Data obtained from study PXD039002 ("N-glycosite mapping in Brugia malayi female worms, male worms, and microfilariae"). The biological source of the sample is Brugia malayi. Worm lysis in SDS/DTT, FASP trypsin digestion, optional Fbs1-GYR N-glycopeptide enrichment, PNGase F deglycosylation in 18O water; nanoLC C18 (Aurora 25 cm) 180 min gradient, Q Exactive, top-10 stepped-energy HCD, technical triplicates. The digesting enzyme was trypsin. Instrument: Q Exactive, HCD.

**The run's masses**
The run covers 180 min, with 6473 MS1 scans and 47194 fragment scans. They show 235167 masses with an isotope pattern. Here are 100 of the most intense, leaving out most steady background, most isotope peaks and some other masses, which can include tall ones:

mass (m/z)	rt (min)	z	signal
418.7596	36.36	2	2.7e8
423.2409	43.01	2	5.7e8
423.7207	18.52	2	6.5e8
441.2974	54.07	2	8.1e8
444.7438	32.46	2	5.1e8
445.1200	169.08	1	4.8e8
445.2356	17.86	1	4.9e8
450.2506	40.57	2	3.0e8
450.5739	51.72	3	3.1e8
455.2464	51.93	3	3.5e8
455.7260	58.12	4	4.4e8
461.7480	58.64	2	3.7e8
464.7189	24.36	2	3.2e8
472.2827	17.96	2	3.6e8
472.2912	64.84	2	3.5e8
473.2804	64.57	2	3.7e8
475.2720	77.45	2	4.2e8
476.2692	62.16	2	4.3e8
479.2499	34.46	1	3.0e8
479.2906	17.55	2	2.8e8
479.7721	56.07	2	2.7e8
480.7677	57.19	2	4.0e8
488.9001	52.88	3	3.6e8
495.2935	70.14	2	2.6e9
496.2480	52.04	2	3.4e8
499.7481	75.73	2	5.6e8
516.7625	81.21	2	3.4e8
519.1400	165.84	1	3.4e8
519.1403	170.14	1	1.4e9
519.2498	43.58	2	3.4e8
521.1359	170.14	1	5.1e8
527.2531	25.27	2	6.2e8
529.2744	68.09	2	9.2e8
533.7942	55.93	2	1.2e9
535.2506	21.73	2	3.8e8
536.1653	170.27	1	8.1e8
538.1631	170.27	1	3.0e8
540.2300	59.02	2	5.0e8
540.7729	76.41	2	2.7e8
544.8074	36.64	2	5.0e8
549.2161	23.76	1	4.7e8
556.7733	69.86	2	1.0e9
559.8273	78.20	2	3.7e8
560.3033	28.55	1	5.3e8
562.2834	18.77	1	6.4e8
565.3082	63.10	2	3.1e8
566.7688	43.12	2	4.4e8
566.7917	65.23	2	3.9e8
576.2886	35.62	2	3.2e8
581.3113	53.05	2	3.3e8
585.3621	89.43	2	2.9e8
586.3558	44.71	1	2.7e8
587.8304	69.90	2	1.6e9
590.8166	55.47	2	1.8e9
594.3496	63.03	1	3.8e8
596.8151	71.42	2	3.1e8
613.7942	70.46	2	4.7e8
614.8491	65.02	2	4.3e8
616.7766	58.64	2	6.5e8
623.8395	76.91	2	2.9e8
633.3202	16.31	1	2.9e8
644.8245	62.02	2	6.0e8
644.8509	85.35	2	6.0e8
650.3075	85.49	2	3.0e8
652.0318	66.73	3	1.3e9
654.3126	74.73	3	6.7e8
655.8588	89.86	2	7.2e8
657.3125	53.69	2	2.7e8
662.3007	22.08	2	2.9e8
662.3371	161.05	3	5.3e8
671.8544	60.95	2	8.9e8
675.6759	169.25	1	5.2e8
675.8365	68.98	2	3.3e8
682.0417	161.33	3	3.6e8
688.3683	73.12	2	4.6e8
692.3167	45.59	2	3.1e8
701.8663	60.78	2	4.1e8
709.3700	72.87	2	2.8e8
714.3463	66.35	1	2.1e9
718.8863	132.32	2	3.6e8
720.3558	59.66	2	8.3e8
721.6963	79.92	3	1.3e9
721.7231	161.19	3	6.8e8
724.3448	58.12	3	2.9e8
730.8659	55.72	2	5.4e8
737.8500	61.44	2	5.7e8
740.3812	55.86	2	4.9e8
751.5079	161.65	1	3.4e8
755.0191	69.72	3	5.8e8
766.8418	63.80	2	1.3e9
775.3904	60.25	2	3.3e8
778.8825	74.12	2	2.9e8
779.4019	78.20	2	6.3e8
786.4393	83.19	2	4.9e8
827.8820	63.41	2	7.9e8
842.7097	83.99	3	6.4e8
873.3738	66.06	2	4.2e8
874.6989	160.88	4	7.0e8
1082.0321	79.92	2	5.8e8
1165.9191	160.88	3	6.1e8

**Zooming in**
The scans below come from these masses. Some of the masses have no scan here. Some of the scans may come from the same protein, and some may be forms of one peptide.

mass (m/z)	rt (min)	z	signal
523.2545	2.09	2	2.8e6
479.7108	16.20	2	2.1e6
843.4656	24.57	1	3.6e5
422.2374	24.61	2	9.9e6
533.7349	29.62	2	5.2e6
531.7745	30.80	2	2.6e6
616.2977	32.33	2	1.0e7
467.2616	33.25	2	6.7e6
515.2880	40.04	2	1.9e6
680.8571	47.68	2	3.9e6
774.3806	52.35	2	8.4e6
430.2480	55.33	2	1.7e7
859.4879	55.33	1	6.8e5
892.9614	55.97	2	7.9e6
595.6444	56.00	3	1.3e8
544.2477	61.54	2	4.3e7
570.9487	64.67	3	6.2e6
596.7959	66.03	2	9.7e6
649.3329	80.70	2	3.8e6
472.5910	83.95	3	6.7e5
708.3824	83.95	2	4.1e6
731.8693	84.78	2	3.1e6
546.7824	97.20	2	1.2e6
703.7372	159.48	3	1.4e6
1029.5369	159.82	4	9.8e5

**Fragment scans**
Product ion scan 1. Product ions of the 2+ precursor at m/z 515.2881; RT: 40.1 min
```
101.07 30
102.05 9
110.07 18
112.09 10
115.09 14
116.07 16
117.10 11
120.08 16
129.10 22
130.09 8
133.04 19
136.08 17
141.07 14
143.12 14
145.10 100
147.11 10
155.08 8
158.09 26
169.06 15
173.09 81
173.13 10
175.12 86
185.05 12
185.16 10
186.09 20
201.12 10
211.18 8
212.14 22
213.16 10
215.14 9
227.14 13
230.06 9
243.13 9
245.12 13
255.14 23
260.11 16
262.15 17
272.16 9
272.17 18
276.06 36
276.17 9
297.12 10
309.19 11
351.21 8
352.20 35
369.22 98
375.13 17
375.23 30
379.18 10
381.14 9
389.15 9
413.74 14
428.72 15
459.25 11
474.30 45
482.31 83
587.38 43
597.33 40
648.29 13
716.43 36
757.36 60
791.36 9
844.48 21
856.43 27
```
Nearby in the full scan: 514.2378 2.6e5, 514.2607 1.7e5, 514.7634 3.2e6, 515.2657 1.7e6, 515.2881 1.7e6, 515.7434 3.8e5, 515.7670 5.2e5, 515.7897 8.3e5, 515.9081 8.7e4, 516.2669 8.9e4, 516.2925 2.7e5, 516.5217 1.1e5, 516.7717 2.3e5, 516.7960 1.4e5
Interpretation: ANQEIVLSR, probability 0.99
Peak annotations: {"Q immonium": 101.07, "E immonium": 102.05, "R-NH3 immonium": 112.09, "a2": 158.09, "b2-NH3": 169.06, "y1": 175.12, "b2": 186.09, "y2-NH3": 245.12, "y2": 262.15, "b3-NH3": 297.12, "y3": 375.23, "y7-H2O^2": 413.74, "y4": 474.30, "y5": 587.38, "y6": 716.43, "y7": 844.48}
Probably co-isolated: TAVC[+57.0215]DIPPR (2+), giving b2 173.09, b3 272.16, y2 272.17, y3 369.22, y4 482.31, y5 597.33, y6 757.36, y7 856.43

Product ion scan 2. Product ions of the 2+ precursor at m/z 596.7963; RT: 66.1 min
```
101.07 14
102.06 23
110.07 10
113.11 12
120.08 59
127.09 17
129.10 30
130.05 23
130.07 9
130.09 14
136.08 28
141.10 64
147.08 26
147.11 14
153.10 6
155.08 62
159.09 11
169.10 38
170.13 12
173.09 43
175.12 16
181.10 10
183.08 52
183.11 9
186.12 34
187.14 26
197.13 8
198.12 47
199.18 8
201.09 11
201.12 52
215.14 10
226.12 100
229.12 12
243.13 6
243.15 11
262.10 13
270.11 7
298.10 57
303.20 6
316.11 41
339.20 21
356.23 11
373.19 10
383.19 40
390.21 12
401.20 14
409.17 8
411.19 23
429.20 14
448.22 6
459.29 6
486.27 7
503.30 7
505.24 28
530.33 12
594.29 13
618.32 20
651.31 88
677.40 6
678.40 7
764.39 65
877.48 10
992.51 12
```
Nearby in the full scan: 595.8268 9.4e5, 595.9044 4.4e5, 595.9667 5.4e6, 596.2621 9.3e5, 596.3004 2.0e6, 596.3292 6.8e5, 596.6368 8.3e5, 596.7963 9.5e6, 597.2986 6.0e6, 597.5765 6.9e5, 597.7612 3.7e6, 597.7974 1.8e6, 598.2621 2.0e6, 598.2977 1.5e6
Interpretation: EADILGK[+57.0215]FDQ, probability 0.90
Peak annotations: {"Q immonium": 101.07, "a1": 102.06, "F immonium": 120.08, "y1-NH3": 130.05, "y1": 147.08, "a2": 173.09, "b2-H2O": 183.08, "b2": 201.09, "y2": 262.10, "b3-H2O": 298.10, "b3": 316.11, "int. LGK[+57.0215]": 356.23, "int. GK[+57.0215]F": 390.21, "a4": 401.20, "y3": 409.17, "b4-H2O": 411.19, "b4": 429.20, "int. K[+57.0215]FD": 448.22, "int. LGK[+57.0215]F": 503.30, "int. GK[+57.0215]FD": 505.24, "y4": 594.29, "y5": 651.31, "y6": 764.39, "y7": 877.48, "y8": 992.51}

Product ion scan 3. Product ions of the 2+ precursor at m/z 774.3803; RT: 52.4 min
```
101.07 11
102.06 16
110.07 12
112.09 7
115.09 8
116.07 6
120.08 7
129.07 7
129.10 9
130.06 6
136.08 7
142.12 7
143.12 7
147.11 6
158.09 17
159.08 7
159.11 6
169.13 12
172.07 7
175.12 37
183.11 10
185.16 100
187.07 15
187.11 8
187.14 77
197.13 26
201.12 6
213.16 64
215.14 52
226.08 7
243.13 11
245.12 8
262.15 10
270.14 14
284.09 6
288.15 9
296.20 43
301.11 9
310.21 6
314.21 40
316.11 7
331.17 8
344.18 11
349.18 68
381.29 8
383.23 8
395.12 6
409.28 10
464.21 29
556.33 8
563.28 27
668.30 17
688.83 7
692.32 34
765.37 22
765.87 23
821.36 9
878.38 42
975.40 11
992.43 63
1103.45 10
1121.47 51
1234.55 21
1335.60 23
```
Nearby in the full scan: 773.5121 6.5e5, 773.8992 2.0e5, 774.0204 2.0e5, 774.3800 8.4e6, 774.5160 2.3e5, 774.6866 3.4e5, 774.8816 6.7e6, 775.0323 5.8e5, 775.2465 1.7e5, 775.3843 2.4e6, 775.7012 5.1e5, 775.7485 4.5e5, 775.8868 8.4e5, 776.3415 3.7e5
Interpretation: VLTLENGEEVDSSR, probability 0.99
Peak annotations: {"E immonium": 102.06, "R-NH3 immonium": 112.09, "y1-NH3": 158.09, "int. GE-CO": 159.08, "int. NG": 172.07, "y1": 175.12, "a2": 185.16, "int. GE": 187.07, "int. LT-CO": 187.14, "int. LT-H2O": 197.13, "b2": 213.16, "int. LT": 215.14, "int. LE": 243.13, "y2-NH3": 245.12, "y2": 262.15, "b3-H2O": 296.20, "int. ENG": 301.11, "b3": 314.21, "int. GEE": 316.11, "y3-H2O": 331.17, "int. TLE": 344.18, "y3": 349.18, "b4-H2O": 409.28, "y4": 464.21, "b5": 556.33, "y5": 563.28, "y12^2": 668.30, "y6": 692.32, "prec-H2O^2": 765.37, "prec-NH3^2": 765.87, "y7": 821.36, "y8": 878.38, "y9-NH3": 975.40, "y9": 992.43, "y10-H2O": 1103.45, "y10": 1121.47, "y11": 1234.55, "y12": 1335.60}

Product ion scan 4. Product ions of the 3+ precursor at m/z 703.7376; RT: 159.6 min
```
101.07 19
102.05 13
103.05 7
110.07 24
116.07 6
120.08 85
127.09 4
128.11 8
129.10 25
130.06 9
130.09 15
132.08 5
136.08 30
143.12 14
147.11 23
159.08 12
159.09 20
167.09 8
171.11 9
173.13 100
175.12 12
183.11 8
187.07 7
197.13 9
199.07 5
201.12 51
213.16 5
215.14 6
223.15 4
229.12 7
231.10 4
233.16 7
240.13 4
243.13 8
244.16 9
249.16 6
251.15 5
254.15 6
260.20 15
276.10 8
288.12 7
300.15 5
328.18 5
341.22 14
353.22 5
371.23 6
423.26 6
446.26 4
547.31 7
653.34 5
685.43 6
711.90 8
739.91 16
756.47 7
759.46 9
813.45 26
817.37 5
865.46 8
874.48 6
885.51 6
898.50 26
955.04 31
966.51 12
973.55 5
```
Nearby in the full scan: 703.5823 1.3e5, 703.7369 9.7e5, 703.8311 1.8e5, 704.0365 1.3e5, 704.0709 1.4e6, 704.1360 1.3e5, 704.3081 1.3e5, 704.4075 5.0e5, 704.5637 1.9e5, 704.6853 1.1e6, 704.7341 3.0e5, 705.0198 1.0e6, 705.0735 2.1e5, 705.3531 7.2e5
Interpretation: TVLGIFGPTHLVDLVTGELK, probability 0.99
Peak annotations: {"E immonium": 102.05, "H immonium": 110.07, "F immonium": 120.08, "y1-H2O": 129.10, "y1-NH3": 130.09, "int. LG-CO": 143.12, "y1": 147.11, "int. TG": 159.08, "int. LG": 171.11, "a2": 173.13, "b2-H2O": 183.11, "int. GE": 187.07, "b2": 201.12, "int. VL": 213.16, "int. EL-CO": 215.14, "int. HL-CO": 223.15, "int. DL": 229.12, "int. EL": 243.13, "int. HL": 251.15, "y2": 260.20, "int. TGE": 288.12, "int. GEL": 300.15, "int. LVD": 328.18, "b4-H2O": 353.22, "b4": 371.23, "y4": 446.26, "y5": 547.31, "y14^2": 739.91, "y7": 759.46, "y15^2": 813.45, "y8": 874.48, "y17^2": 898.50, "y18^2": 955.04, "y9": 973.55}

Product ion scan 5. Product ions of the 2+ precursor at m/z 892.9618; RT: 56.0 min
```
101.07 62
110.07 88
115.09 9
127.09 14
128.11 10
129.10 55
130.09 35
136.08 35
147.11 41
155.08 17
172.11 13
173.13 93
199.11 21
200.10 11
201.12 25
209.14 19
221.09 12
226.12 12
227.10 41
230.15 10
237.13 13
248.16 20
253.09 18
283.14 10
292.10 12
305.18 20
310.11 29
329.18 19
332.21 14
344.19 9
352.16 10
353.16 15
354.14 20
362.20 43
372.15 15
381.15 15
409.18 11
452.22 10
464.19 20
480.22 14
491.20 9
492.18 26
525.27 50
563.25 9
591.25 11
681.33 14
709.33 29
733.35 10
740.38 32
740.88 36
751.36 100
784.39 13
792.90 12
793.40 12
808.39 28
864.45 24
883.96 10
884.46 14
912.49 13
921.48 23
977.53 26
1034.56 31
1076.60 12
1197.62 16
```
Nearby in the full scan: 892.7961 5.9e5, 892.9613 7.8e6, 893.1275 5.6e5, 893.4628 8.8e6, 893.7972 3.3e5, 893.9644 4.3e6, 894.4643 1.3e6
Interpretation: TVQAGDHVLLPEYGGTK, probability 0.99
Peak annotations: {"Q immonium": 101.07, "H immonium": 110.07, "y1-H2O": 129.10, "y1-NH3": 130.09, "Y immonium": 136.08, "y1": 147.11, "int. QA-CO": 172.11, "a2": 173.13, "int. PE-CO": 199.11, "int. QA": 200.10, "b2": 201.12, "int. HV-CO": 209.14, "int. YG": 221.09, "int. PE": 227.10, "y2-H2O": 230.15, "int. HV": 237.13, "y2": 248.16, "int. DH": 253.09, "y3": 305.18, "int. GDH": 310.11, "b3": 329.18, "y4-H2O": 344.19, "int. DHV": 352.16, "y4": 362.20, "int. QAGD": 372.15, "int. AGDH": 381.15, "int. GDHV": 409.18, "y5": 525.27, "a7": 681.33, "b7": 709.33, "y7-H2O": 733.35, "b14^2": 740.88, "y7": 751.36, "y15-NH3^2": 784.39, "y15^2": 792.90, "y15^2 isotope": 793.40, "b8": 808.39, "y8": 864.45, "prec-H2O^2": 883.96, "prec-H2O^2 isotope": 884.46, "b9": 921.48, "y9": 977.53, "b10": 1034.56, "y10": 1076.60}

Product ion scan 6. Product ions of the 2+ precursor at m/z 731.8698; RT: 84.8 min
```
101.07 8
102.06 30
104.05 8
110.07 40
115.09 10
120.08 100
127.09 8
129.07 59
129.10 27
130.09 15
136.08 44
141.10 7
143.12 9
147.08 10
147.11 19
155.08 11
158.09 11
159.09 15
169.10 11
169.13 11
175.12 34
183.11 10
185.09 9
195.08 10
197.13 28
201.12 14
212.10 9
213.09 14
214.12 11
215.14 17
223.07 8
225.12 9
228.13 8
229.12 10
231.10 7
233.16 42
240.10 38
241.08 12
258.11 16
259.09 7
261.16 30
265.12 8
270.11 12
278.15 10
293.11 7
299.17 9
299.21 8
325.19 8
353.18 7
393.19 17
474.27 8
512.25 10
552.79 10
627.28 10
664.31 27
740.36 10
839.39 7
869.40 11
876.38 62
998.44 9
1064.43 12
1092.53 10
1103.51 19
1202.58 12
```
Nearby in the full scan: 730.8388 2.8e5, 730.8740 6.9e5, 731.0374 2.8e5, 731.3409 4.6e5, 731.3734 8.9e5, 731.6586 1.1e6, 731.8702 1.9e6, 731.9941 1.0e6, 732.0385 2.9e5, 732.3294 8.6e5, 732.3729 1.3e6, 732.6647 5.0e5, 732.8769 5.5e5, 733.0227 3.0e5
Interpretation: LFVGGLPDGVDSMR, probability 0.99
Peak annotations: {"M immonium": 104.05, "F immonium": 120.08, "y1-NH3": 158.09, "y1": 175.12, "int. VGG": 214.12, "int. GGL": 228.13, "a2": 233.16, "b2": 261.16, "int. PDG": 270.11, "int. GGLP": 325.19, "y3": 393.19, "b5": 474.27, "y6": 664.31, "y8": 876.38, "y11": 1103.51, "y12": 1202.58}
Probably co-isolated: EQISEHNEDLEELDSFMK (3+), giving y1 147.11, b2 258.11, y2 278.15, y4 512.25, y5 627.28, y6 740.36, y7 869.40, y8 998.44

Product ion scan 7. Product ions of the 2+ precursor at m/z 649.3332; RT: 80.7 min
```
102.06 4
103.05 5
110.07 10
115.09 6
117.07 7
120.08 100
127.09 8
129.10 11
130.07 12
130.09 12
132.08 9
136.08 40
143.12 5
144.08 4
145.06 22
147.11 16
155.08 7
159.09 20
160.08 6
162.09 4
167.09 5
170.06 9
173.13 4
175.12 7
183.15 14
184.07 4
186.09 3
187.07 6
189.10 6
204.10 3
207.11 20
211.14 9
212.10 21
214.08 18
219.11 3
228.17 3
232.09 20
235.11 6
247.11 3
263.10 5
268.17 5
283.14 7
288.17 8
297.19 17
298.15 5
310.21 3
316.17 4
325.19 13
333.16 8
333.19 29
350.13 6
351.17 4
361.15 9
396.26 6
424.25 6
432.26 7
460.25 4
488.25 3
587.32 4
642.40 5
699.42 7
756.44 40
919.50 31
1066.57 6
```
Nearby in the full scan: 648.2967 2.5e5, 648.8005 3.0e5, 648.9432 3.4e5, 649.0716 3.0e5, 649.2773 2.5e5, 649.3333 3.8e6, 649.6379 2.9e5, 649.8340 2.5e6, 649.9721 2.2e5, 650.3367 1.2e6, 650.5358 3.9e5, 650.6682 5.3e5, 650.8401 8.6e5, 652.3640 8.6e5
Interpretation: SGSFYGGPLVWK, probability 0.99
Peak annotations: {"a2": 117.07, "F immonium": 120.08, "int. GP-CO": 127.09, "y1-H2O": 129.10, "y1-NH3": 130.09, "Y immonium": 136.08, "b2": 145.06, "y1": 147.11, "int. GP": 155.08, "W immonium": 159.09, "int. PL-CO": 183.15, "a3": 204.10, "int. SF-CO": 207.11, "int. PL": 211.14, "int. GGP": 212.10, "b3-H2O": 214.08, "b3": 232.09, "int. SF": 235.11, "int. GPL": 268.17, "int. PLV": 310.21, "y2-NH3": 316.17, "int. GGPL": 325.19, "y2": 333.19, "b4-H2O": 361.15, "y3": 432.26, "y8^2": 460.25, "y5": 642.40, "y6": 699.42, "y7": 756.44, "y8": 919.50, "y9": 1066.57}

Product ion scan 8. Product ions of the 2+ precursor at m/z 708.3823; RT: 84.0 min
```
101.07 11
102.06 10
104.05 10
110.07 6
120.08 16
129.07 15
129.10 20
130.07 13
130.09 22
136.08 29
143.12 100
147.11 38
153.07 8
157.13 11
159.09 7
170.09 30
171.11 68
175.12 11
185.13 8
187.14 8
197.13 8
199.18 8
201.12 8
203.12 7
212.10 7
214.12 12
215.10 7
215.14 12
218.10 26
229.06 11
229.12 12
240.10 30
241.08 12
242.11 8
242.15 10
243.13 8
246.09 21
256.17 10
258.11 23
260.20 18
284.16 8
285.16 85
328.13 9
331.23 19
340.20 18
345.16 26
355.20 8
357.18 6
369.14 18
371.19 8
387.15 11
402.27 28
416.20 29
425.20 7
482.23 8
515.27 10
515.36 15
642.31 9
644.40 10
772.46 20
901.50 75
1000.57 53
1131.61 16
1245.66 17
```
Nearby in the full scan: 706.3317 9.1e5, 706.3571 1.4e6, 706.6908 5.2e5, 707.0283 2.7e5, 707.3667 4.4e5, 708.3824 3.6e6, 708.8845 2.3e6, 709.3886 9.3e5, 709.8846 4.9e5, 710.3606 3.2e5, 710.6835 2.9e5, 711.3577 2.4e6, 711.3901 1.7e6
Interpretation: AVNMVEQEIAAIK, probability 0.99
Peak annotations: {"Q immonium": 101.07, "E immonium": 102.06, "M immonium": 104.05, "y1-H2O": 129.10, "y1-NH3": 130.09, "a2": 143.12, "y1": 147.11, "int. IA-CO": 157.13, "b2": 171.11, "int. IA": 185.13, "int. VE-CO": 201.12, "int. VN": 214.12, "int. EI-CO": 215.14, "int. NM-CO": 218.10, "int. VE": 229.12, "int. EQ-H2O": 240.10, "int. EI": 243.13, "int. NM": 246.09, "int. IAA": 256.17, "int. EQ": 258.11, "y2": 260.20, "b3": 285.16, "y3": 331.23, "int. VNM": 345.16, "int. VEQ": 357.18, "int. EQE-H2O": 369.14, "int. QEI": 371.19, "int. EQE": 387.15, "y4": 402.27, "b4": 416.20, "b5": 515.27, "y5": 515.36, "y6": 644.40, "y7": 772.46, "y8": 901.50, "y9": 1000.57, "y10": 1131.61, "y11": 1245.66}

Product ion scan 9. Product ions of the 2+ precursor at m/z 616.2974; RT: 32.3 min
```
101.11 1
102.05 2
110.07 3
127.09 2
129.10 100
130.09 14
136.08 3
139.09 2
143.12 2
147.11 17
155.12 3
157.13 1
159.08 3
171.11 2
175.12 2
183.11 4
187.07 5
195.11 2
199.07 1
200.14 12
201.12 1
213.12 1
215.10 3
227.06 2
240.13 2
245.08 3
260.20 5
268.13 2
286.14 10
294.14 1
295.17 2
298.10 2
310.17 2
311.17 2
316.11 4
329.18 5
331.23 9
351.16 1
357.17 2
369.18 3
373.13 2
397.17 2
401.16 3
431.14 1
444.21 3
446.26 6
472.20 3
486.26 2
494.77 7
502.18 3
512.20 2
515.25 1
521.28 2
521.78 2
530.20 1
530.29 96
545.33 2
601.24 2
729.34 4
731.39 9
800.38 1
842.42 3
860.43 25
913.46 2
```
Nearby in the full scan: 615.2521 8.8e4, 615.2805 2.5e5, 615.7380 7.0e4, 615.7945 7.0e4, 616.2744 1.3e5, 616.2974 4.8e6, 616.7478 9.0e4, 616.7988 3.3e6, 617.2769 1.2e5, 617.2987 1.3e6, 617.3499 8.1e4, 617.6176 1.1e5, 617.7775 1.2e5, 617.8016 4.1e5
Interpretation: unknown

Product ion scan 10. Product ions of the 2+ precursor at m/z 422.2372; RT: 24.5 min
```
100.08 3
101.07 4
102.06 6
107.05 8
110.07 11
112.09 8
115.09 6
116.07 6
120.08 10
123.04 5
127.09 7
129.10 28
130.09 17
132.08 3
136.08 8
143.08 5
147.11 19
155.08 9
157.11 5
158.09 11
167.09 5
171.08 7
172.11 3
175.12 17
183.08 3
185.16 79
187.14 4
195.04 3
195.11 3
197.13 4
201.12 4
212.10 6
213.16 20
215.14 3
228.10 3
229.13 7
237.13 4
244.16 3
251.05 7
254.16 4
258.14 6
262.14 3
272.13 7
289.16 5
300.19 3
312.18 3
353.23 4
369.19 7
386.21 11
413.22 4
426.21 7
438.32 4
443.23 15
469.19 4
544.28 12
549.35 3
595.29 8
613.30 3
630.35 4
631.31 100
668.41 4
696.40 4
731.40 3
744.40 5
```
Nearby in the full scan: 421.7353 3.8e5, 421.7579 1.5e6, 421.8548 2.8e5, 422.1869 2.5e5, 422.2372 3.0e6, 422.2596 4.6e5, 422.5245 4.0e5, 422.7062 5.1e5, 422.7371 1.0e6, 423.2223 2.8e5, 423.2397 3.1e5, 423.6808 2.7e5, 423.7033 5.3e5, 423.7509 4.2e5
Interpretation: VISTGPGGR, probability 0.99
Peak annotations: {"R-NH3 immonium": 112.09, "int. GP-CO": 127.09, "int. GP": 155.08, "y1-H2O": 157.11, "y1-NH3": 158.09, "y1": 175.12, "a2": 185.16, "int. IS": 201.12, "int. GPG": 212.10, "b2": 213.16, "y3-NH3": 272.13, "y3": 289.16, "b3": 300.19, "y4-NH3": 369.19, "y4": 386.21, "y5-NH3": 426.21, "y5": 443.23, "y6": 544.28, "y7-H2O": 613.30, "y7": 631.31, "y8": 744.40}

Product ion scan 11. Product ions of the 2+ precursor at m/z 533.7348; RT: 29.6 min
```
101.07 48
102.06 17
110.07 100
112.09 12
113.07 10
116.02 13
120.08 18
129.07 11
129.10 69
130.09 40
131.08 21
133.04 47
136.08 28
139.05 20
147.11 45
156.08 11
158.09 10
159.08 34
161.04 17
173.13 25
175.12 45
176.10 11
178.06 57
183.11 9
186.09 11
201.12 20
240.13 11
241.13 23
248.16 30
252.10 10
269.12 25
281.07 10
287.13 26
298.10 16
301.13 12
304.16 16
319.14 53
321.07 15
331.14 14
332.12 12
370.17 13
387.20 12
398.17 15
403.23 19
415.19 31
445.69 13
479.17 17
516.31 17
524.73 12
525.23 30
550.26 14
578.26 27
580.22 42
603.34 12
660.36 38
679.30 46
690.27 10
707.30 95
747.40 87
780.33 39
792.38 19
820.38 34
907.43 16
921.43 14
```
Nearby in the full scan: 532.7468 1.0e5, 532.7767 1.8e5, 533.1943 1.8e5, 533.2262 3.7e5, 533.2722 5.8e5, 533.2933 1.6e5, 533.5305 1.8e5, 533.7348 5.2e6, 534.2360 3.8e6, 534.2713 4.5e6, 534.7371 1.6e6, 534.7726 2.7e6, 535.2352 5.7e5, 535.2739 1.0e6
Interpretation: TGQTVTC[+57.0215]HY, probability 0.99
Peak annotations: {"Q immonium": 101.07, "H immonium": 110.07, "a2": 131.08, "C(cam) immonium": 133.04, "Y immonium": 136.08, "b2": 159.08, "b3-H2O": 269.12, "b3": 287.13, "y2-H2O": 301.13, "y2": 319.14, "y5-H2O^2": 331.14, "b4-H2O": 370.17, "y7-H2O^2": 445.69, "y3": 479.17, "prec-H2O^2": 524.73, "y4": 580.22, "y6": 780.33}

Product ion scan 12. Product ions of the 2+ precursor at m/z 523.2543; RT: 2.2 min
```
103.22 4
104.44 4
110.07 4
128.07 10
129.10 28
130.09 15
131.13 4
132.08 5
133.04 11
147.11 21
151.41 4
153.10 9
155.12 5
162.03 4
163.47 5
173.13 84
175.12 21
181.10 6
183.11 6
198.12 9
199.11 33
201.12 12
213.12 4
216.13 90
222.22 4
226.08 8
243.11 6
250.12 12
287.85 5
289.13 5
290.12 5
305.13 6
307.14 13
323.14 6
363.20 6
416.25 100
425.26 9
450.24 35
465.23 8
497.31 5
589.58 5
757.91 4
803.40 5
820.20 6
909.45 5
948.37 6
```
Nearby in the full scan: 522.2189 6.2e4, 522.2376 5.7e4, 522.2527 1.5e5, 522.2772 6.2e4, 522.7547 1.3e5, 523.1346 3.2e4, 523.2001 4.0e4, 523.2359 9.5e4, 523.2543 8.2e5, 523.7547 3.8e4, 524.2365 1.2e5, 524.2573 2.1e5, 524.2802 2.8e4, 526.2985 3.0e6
Interpretation: no reliable match

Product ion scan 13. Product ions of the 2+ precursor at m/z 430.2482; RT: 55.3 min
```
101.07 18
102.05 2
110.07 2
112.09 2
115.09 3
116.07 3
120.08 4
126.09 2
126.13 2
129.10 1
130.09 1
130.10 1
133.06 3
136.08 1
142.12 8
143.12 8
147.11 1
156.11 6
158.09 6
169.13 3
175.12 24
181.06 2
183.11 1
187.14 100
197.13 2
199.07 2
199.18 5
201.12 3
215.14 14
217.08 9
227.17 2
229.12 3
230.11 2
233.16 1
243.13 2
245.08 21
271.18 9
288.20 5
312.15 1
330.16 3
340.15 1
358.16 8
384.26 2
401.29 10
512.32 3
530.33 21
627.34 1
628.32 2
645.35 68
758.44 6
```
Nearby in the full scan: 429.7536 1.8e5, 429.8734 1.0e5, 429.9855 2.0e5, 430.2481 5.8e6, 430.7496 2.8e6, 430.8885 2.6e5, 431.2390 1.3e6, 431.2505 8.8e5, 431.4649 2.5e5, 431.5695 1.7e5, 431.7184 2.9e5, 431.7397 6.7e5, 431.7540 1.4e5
Interpretation: TLDELIR, probability 0.95
Peak annotations: {"E immonium": 102.05, "R-NH3 immonium": 112.09, "y1-NH3": 158.09, "y1": 175.12, "a2": 187.14, "b2-H2O": 197.13, "int. LI-CO": 199.18, "int. LD-CO": 201.12, "b2": 215.14, "int. DE-CO": 217.08, "int. LI": 227.17, "int. LD": 229.12, "int. EL": 243.13, "int. DE": 245.08, "y2-NH3": 271.18, "y2": 288.20, "b3-H2O": 312.15, "b3": 330.16, "int. LDE-H2O": 340.15, "int. LDE": 358.16, "y3-NH3": 384.26, "y3": 401.29, "y4-H2O": 512.32, "y4": 530.33, "y5-H2O": 627.34, "y5-NH3": 628.32, "y5": 645.35, "y6": 758.44}

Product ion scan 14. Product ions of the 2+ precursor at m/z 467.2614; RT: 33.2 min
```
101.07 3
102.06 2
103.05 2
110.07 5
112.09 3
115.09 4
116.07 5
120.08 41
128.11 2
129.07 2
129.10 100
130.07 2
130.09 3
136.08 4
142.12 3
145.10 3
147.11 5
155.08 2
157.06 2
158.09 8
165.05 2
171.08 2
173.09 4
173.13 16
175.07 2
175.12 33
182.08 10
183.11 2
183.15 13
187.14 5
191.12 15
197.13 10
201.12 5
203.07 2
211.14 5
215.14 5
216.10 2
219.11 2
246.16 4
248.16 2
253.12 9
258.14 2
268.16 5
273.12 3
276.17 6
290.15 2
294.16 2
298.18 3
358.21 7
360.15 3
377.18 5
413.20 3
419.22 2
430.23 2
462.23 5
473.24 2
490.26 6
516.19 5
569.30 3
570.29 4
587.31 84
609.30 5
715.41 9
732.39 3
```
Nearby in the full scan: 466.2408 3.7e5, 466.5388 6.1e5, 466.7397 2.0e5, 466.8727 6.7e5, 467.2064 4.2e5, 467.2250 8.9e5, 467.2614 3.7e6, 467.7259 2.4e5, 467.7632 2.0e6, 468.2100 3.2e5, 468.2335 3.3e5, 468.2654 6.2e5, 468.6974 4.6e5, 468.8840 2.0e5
Interpretation: AFKPLSDR, probability 0.99
Peak annotations: {"R-NH3 immonium": 112.09, "F immonium": 120.08, "y1-NH3": 158.09, "int. LS-CO": 173.13, "int. SD-CO": 175.07, "y1": 175.12, "int. LS-H2O": 183.11, "int. PL-CO": 183.15, "a2": 191.12, "int. LS": 201.12, "int. SD": 203.07, "int. PL": 211.14, "b2": 219.11, "y2-NH3": 273.12, "int. FK": 276.17, "y2": 290.15, "y5^2": 294.16, "int. PLS": 298.18, "y6^2": 358.21, "y3-NH3": 360.15, "y3": 377.18, "int. PLSD": 413.20, "y4-NH3": 473.24, "y4": 490.26, "y5-H2O": 569.30, "y5-NH3": 570.29, "y5": 587.31, "y6": 715.41}

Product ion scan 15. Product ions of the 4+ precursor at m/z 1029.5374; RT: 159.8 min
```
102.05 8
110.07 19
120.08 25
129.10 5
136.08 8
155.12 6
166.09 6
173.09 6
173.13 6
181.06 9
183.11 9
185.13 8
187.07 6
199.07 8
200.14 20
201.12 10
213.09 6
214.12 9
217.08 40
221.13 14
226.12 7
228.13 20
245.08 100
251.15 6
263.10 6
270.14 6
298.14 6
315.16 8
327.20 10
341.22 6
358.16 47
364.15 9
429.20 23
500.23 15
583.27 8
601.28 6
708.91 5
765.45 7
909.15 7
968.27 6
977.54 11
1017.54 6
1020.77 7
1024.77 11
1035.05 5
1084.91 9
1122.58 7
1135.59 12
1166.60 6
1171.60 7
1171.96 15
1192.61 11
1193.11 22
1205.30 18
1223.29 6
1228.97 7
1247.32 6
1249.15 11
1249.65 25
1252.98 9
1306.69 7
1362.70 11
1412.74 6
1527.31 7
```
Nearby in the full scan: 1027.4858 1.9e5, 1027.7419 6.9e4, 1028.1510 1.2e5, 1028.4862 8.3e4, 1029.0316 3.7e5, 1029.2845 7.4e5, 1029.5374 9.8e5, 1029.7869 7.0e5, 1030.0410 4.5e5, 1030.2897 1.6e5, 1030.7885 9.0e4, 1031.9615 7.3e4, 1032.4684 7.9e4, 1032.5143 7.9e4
Interpretation: DELAATFDSINLVNILDSNDTANLHLIGRPDLGVTFTK at M+2, probability 0.50; DELAATFDSINLVNILDSNDTAN[+0.9840]LHLIGRPDLGVTFTK at M+1, probability 0.35; other, probability 0.15
The 1 Da shift has two readings: isotope or deamidation.
Peak annotations (top candidate): {"E immonium": 102.05, "H immonium": 110.07, "F immonium": 120.08, "y1-H2O": 129.10, "int. AT": 173.09, "int. SI-CO": 173.13, "int. SI-H2O": 183.11, "int. LA": 185.13, "int. IN-CO": 200.14, "int. SI": 201.12, "int. PD": 213.09, "int. VN": 214.12, "a2": 217.08, "int. IN": 228.13, "b2": 245.08, "int. LH": 251.15, "int. FD": 263.10, "int. SIN": 315.16, "int. NLV": 327.20, "int. INL": 341.22, "b3": 358.16, "int. TFD": 364.15, "b4": 429.20, "b5": 500.23, "b6-H2O": 583.27, "b6": 601.28, "y13^2": 708.91, "y7": 765.45, "y9": 977.54, "y28^3": 1017.54, "prec-NH3^4": 1024.77, "y31^3": 1122.58, "y32^3": 1171.60, "y22^2": 1192.61, "y22^2 isotope": 1193.11, "y33^3": 1205.30, "y34^3": 1228.97, "y23^2": 1249.15, "y23^2 isotope": 1249.65, "y25^2": 1362.70}

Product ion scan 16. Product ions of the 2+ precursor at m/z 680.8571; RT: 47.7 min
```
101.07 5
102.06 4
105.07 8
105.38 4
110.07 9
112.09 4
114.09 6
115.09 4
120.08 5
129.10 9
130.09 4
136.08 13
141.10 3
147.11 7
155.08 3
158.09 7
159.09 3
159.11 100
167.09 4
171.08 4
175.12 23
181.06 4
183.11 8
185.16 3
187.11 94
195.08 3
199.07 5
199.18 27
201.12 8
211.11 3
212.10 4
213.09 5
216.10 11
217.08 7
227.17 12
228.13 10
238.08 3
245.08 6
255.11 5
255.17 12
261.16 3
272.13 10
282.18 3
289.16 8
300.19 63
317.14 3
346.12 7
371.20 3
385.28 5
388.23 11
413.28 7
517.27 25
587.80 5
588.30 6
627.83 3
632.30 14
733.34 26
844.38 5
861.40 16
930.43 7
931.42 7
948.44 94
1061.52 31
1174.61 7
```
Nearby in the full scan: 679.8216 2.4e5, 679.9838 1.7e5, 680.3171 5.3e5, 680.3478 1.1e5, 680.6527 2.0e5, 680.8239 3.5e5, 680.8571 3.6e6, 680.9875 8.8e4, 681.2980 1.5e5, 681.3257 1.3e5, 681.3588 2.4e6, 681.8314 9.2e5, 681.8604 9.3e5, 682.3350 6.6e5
Interpretation: SVLISQTDEVNR, probability 0.99
Peak annotations: {"Q immonium": 101.07, "E immonium": 102.06, "R-NH3 immonium": 112.09, "y1-NH3": 158.09, "a2": 159.11, "y1": 175.12, "int. IS-H2O": 183.11, "b2": 187.11, "int. TD-H2O": 199.07, "int. LI-CO": 199.18, "int. IS": 201.12, "int. SQ": 216.10, "int. TD": 217.08, "int. LI": 227.17, "int. DE": 245.08, "y2-NH3": 272.13, "b3-H2O": 282.18, "y2": 289.16, "b3": 300.19, "int. SQT": 317.14, "int. TDE": 346.12, "y3-NH3": 371.20, "a4": 385.28, "y3": 388.23, "b4": 413.28, "y4": 517.27, "y10^2": 587.80, "y10^2 isotope": 588.30, "y5": 632.30, "y6": 733.34, "y7-NH3": 844.38, "y7": 861.40, "y8-H2O": 930.43, "y8-NH3": 931.42, "y8": 948.44, "y9": 1061.52, "y10": 1174.61}

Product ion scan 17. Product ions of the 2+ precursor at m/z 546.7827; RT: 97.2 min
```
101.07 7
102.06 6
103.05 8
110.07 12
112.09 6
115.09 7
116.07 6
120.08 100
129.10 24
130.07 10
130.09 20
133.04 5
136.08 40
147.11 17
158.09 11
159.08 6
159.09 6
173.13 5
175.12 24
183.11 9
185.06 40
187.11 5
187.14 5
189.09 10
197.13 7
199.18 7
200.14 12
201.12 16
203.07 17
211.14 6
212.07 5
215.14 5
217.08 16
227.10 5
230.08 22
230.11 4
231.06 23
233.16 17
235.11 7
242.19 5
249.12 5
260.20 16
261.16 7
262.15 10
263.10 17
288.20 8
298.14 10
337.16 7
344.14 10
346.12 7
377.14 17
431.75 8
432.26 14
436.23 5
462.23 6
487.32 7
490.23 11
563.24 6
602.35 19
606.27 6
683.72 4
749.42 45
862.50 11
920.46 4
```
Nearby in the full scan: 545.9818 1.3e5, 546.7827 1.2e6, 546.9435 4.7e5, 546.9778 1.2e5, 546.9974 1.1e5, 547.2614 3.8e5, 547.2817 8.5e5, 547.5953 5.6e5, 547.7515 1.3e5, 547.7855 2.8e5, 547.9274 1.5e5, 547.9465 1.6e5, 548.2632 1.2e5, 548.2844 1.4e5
Interpretation: DDLFDNILK, probability 0.99
Peak annotations: {"F immonium": 120.08, "y1-H2O": 129.10, "y1-NH3": 130.09, "y1": 147.11, "a2": 203.07, "b2": 231.06, "y2-H2O": 242.19, "y2": 260.20, "b3": 344.14, "int. FDN": 377.14, "y7^2": 431.75, "y4": 487.32, "int. LFDN": 490.23, "y5": 602.35, "y6": 749.42, "y7": 862.50}

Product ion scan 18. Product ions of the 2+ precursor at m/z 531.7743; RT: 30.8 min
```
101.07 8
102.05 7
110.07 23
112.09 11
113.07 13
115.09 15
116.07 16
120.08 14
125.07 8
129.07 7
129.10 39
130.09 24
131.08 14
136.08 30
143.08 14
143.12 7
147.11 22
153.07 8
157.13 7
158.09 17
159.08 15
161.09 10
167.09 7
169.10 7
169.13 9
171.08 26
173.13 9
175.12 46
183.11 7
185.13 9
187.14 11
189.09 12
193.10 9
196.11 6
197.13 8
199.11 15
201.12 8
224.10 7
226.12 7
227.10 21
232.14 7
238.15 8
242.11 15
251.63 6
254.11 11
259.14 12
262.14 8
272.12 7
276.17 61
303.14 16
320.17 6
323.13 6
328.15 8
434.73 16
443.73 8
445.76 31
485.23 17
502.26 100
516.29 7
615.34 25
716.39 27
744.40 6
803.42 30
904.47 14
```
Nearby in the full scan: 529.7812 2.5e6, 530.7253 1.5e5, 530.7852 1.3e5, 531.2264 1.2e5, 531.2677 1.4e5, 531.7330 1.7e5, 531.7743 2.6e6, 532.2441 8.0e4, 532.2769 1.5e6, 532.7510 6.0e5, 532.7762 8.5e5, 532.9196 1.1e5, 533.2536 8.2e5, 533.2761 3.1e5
Interpretation: ASTSTLPETR, probability 0.99
Peak annotations: {"E immonium": 102.05, "R-NH3 immonium": 112.09, "a2": 131.08, "y1-NH3": 158.09, "b2": 159.08, "y1": 175.12, "b3-H2O": 242.11, "y2-NH3": 259.14, "y2": 276.17, "int. PET": 328.15, "y8-H2O^2": 443.73, "y4-NH3": 485.23, "y4": 502.26, "y5": 615.34, "y6": 716.39, "y7": 803.42, "y8": 904.47}

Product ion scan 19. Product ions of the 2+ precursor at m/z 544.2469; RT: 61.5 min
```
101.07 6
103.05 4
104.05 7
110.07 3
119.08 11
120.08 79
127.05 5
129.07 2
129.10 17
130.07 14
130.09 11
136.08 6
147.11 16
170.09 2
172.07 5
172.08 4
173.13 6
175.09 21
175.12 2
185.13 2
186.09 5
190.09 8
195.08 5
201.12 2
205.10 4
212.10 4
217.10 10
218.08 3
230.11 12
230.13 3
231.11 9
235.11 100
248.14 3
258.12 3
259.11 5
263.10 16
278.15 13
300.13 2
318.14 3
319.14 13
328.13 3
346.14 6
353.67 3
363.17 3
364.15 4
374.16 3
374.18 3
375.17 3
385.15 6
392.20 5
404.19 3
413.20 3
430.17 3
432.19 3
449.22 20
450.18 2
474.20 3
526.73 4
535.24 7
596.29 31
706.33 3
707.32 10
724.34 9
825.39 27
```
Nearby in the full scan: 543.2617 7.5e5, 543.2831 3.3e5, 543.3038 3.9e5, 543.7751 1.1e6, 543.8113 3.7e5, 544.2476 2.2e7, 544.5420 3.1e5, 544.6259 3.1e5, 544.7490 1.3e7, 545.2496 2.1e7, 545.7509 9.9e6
Interpretation: DFTQFGNMK, probability 0.99
Peak annotations: {"Q immonium": 101.07, "M immonium": 104.05, "F immonium": 120.08, "y1-H2O": 129.10, "y1-NH3": 130.09, "y1": 147.11, "int. GN": 172.07, "int. FG": 205.10, "int. TQ-H2O": 212.10, "int. TQ": 230.11, "a2": 235.11, "b2": 263.10, "y2": 278.15, "int. FGN": 319.14, "b3-H2O": 346.14, "b3": 364.15, "y3-H2O": 374.18, "y3-NH3": 375.17, "y3": 392.20, "y7-H2O^2": 404.19, "y7^2": 413.20, "y4-NH3": 432.19, "y4": 449.22, "int. FGNM": 450.18, "b4-H2O": 474.20, "prec-H2O^2": 535.24, "y5": 596.29, "y6-NH3": 707.32, "y6": 724.34, "y7": 825.39}

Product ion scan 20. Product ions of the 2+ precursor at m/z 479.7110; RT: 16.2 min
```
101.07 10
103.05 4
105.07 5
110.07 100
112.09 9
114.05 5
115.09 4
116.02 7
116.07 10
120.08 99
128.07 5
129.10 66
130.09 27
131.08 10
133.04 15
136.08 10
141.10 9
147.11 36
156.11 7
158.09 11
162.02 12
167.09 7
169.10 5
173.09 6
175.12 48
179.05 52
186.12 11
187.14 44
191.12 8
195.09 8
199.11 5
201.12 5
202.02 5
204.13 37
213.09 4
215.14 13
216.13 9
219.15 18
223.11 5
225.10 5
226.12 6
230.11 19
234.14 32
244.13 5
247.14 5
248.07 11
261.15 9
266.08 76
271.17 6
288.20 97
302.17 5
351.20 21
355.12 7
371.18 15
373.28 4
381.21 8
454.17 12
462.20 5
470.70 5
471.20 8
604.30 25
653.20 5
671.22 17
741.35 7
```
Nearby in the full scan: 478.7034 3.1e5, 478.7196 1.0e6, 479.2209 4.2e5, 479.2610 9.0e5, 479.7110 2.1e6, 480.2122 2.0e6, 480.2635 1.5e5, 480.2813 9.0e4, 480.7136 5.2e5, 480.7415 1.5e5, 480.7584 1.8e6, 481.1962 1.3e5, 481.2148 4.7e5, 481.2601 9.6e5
Interpretation: C[+57.0215]GHSNDLR, probability 0.95
Peak annotations: {"H immonium": 110.07, "R-NH3 immonium": 112.09, "a1": 133.04, "y1-NH3": 158.09, "y1": 175.12, "y2-NH3": 271.17, "y2": 288.20, "b3": 355.12, "y6^2": 371.18, "int. HSND": 454.17, "prec-H2O^2": 470.70, "prec-NH3^2": 471.20, "y5": 604.30, "b6-H2O": 653.20, "b6": 671.22, "y6": 741.35}

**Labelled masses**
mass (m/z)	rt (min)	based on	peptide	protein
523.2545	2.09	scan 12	unassigned	-
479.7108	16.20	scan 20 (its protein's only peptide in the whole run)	C[+57.0215]GHSNDLR	bma-ubq-2 (rests on one peptide)
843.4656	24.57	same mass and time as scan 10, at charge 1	VISTGPGGR	10 kDa heat shock protein, mitochondrial (A0A5S6PAT7)
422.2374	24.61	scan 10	VISTGPGGR	10 kDa heat shock protein, mitochondrial (A0A5S6PAT7)
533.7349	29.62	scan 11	TGQTVTC[+57.0215]HY	peptidylprolyl isomerase (A0A4E9FIY6)
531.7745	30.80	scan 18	ASTSTLPETR	Nucleolar protein 16 (A0A4E9EY58)
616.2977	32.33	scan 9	unassigned	-
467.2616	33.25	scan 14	AFKPLSDR	10 kDa heat shock protein, mitochondrial (A0A5S6PAT7)
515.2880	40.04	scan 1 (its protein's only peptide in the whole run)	ANQEIVLSR	Bm6200, isoform a (A0A0I9N7F2) (rests on one peptide)
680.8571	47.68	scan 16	SVLISQTDEVNR	Nucleolar protein 16 (A0A4E9EY58)
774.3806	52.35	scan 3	VLTLENGEEVDSSR	peptidylprolyl isomerase (A0A4E9FIY6)
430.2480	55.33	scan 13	TLDELIR	bma-rla-2
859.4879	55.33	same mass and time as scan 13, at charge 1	TLDELIR	bma-rla-2
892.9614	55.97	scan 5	TVQAGDHVLLPEYGGTK	10 kDa heat shock protein, mitochondrial (A0A5S6PAT7)
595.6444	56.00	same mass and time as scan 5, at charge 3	TVQAGDHVLLPEYGGTK	10 kDa heat shock protein, mitochondrial (A0A5S6PAT7)
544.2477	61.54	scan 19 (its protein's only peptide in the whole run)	DFTQFGNMK	C2H2-type domain-containing protein (A0A4E9FRM0) (rests on one peptide)
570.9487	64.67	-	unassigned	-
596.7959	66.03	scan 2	EADILGK[+57.0215]FDQ	10 kDa heat shock protein, mitochondrial (A0A5S6PAT7)
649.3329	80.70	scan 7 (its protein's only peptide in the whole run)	SGSFYGGPLVWK	bma-nduf-11 (rests on one peptide)
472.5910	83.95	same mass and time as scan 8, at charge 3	AVNMVEQEIAAIK	Nucleolar protein 16 (A0A4E9EY58)
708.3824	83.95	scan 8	AVNMVEQEIAAIK	Nucleolar protein 16 (A0A4E9EY58)
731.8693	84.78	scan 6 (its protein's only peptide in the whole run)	LFVGGLPDGVDSMR	Bma-rnp-1 (rests on one peptide)
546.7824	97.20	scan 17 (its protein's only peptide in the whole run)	DDLFDNILK	Bm9561 (A0A0K0JZQ4) (rests on one peptide)
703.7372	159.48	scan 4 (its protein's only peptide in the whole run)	TVLGIFGPTHLVDLVTGELK	peptidyl-tRNA hydrolase (A0A0H5S6D5) (rests on one peptide)
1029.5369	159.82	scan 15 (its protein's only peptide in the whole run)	DELAATFDSINLVNILDSNDTANLHLIGRPDLGVTFTK at M+2 (uncertain)	glycogenin glucosyltransferase (A0A7I4KJ26) (rests on one peptide)

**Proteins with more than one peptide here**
- Scans 2, 5, 10 and 14: 4 peptides of 10 kDa heat shock protein, mitochondrial (Bm13879, A0A5S6PAT7). These scans cover residues 17-24, 55-63, 73-89 and 102-111 of its 111 residues.
- Scans 3 and 11: 2 peptides of peptidylprolyl isomerase (Bm13740, A0A4E9FIY6). These scans cover residues 41-63 of its 130 residues.
- Scans 8, 16 and 18: 3 peptides of Nucleolar protein 16 (Bm4225, A0A4E9EY58). These scans cover residues 95-104, 156-168 and 385-396 of its 472 residues.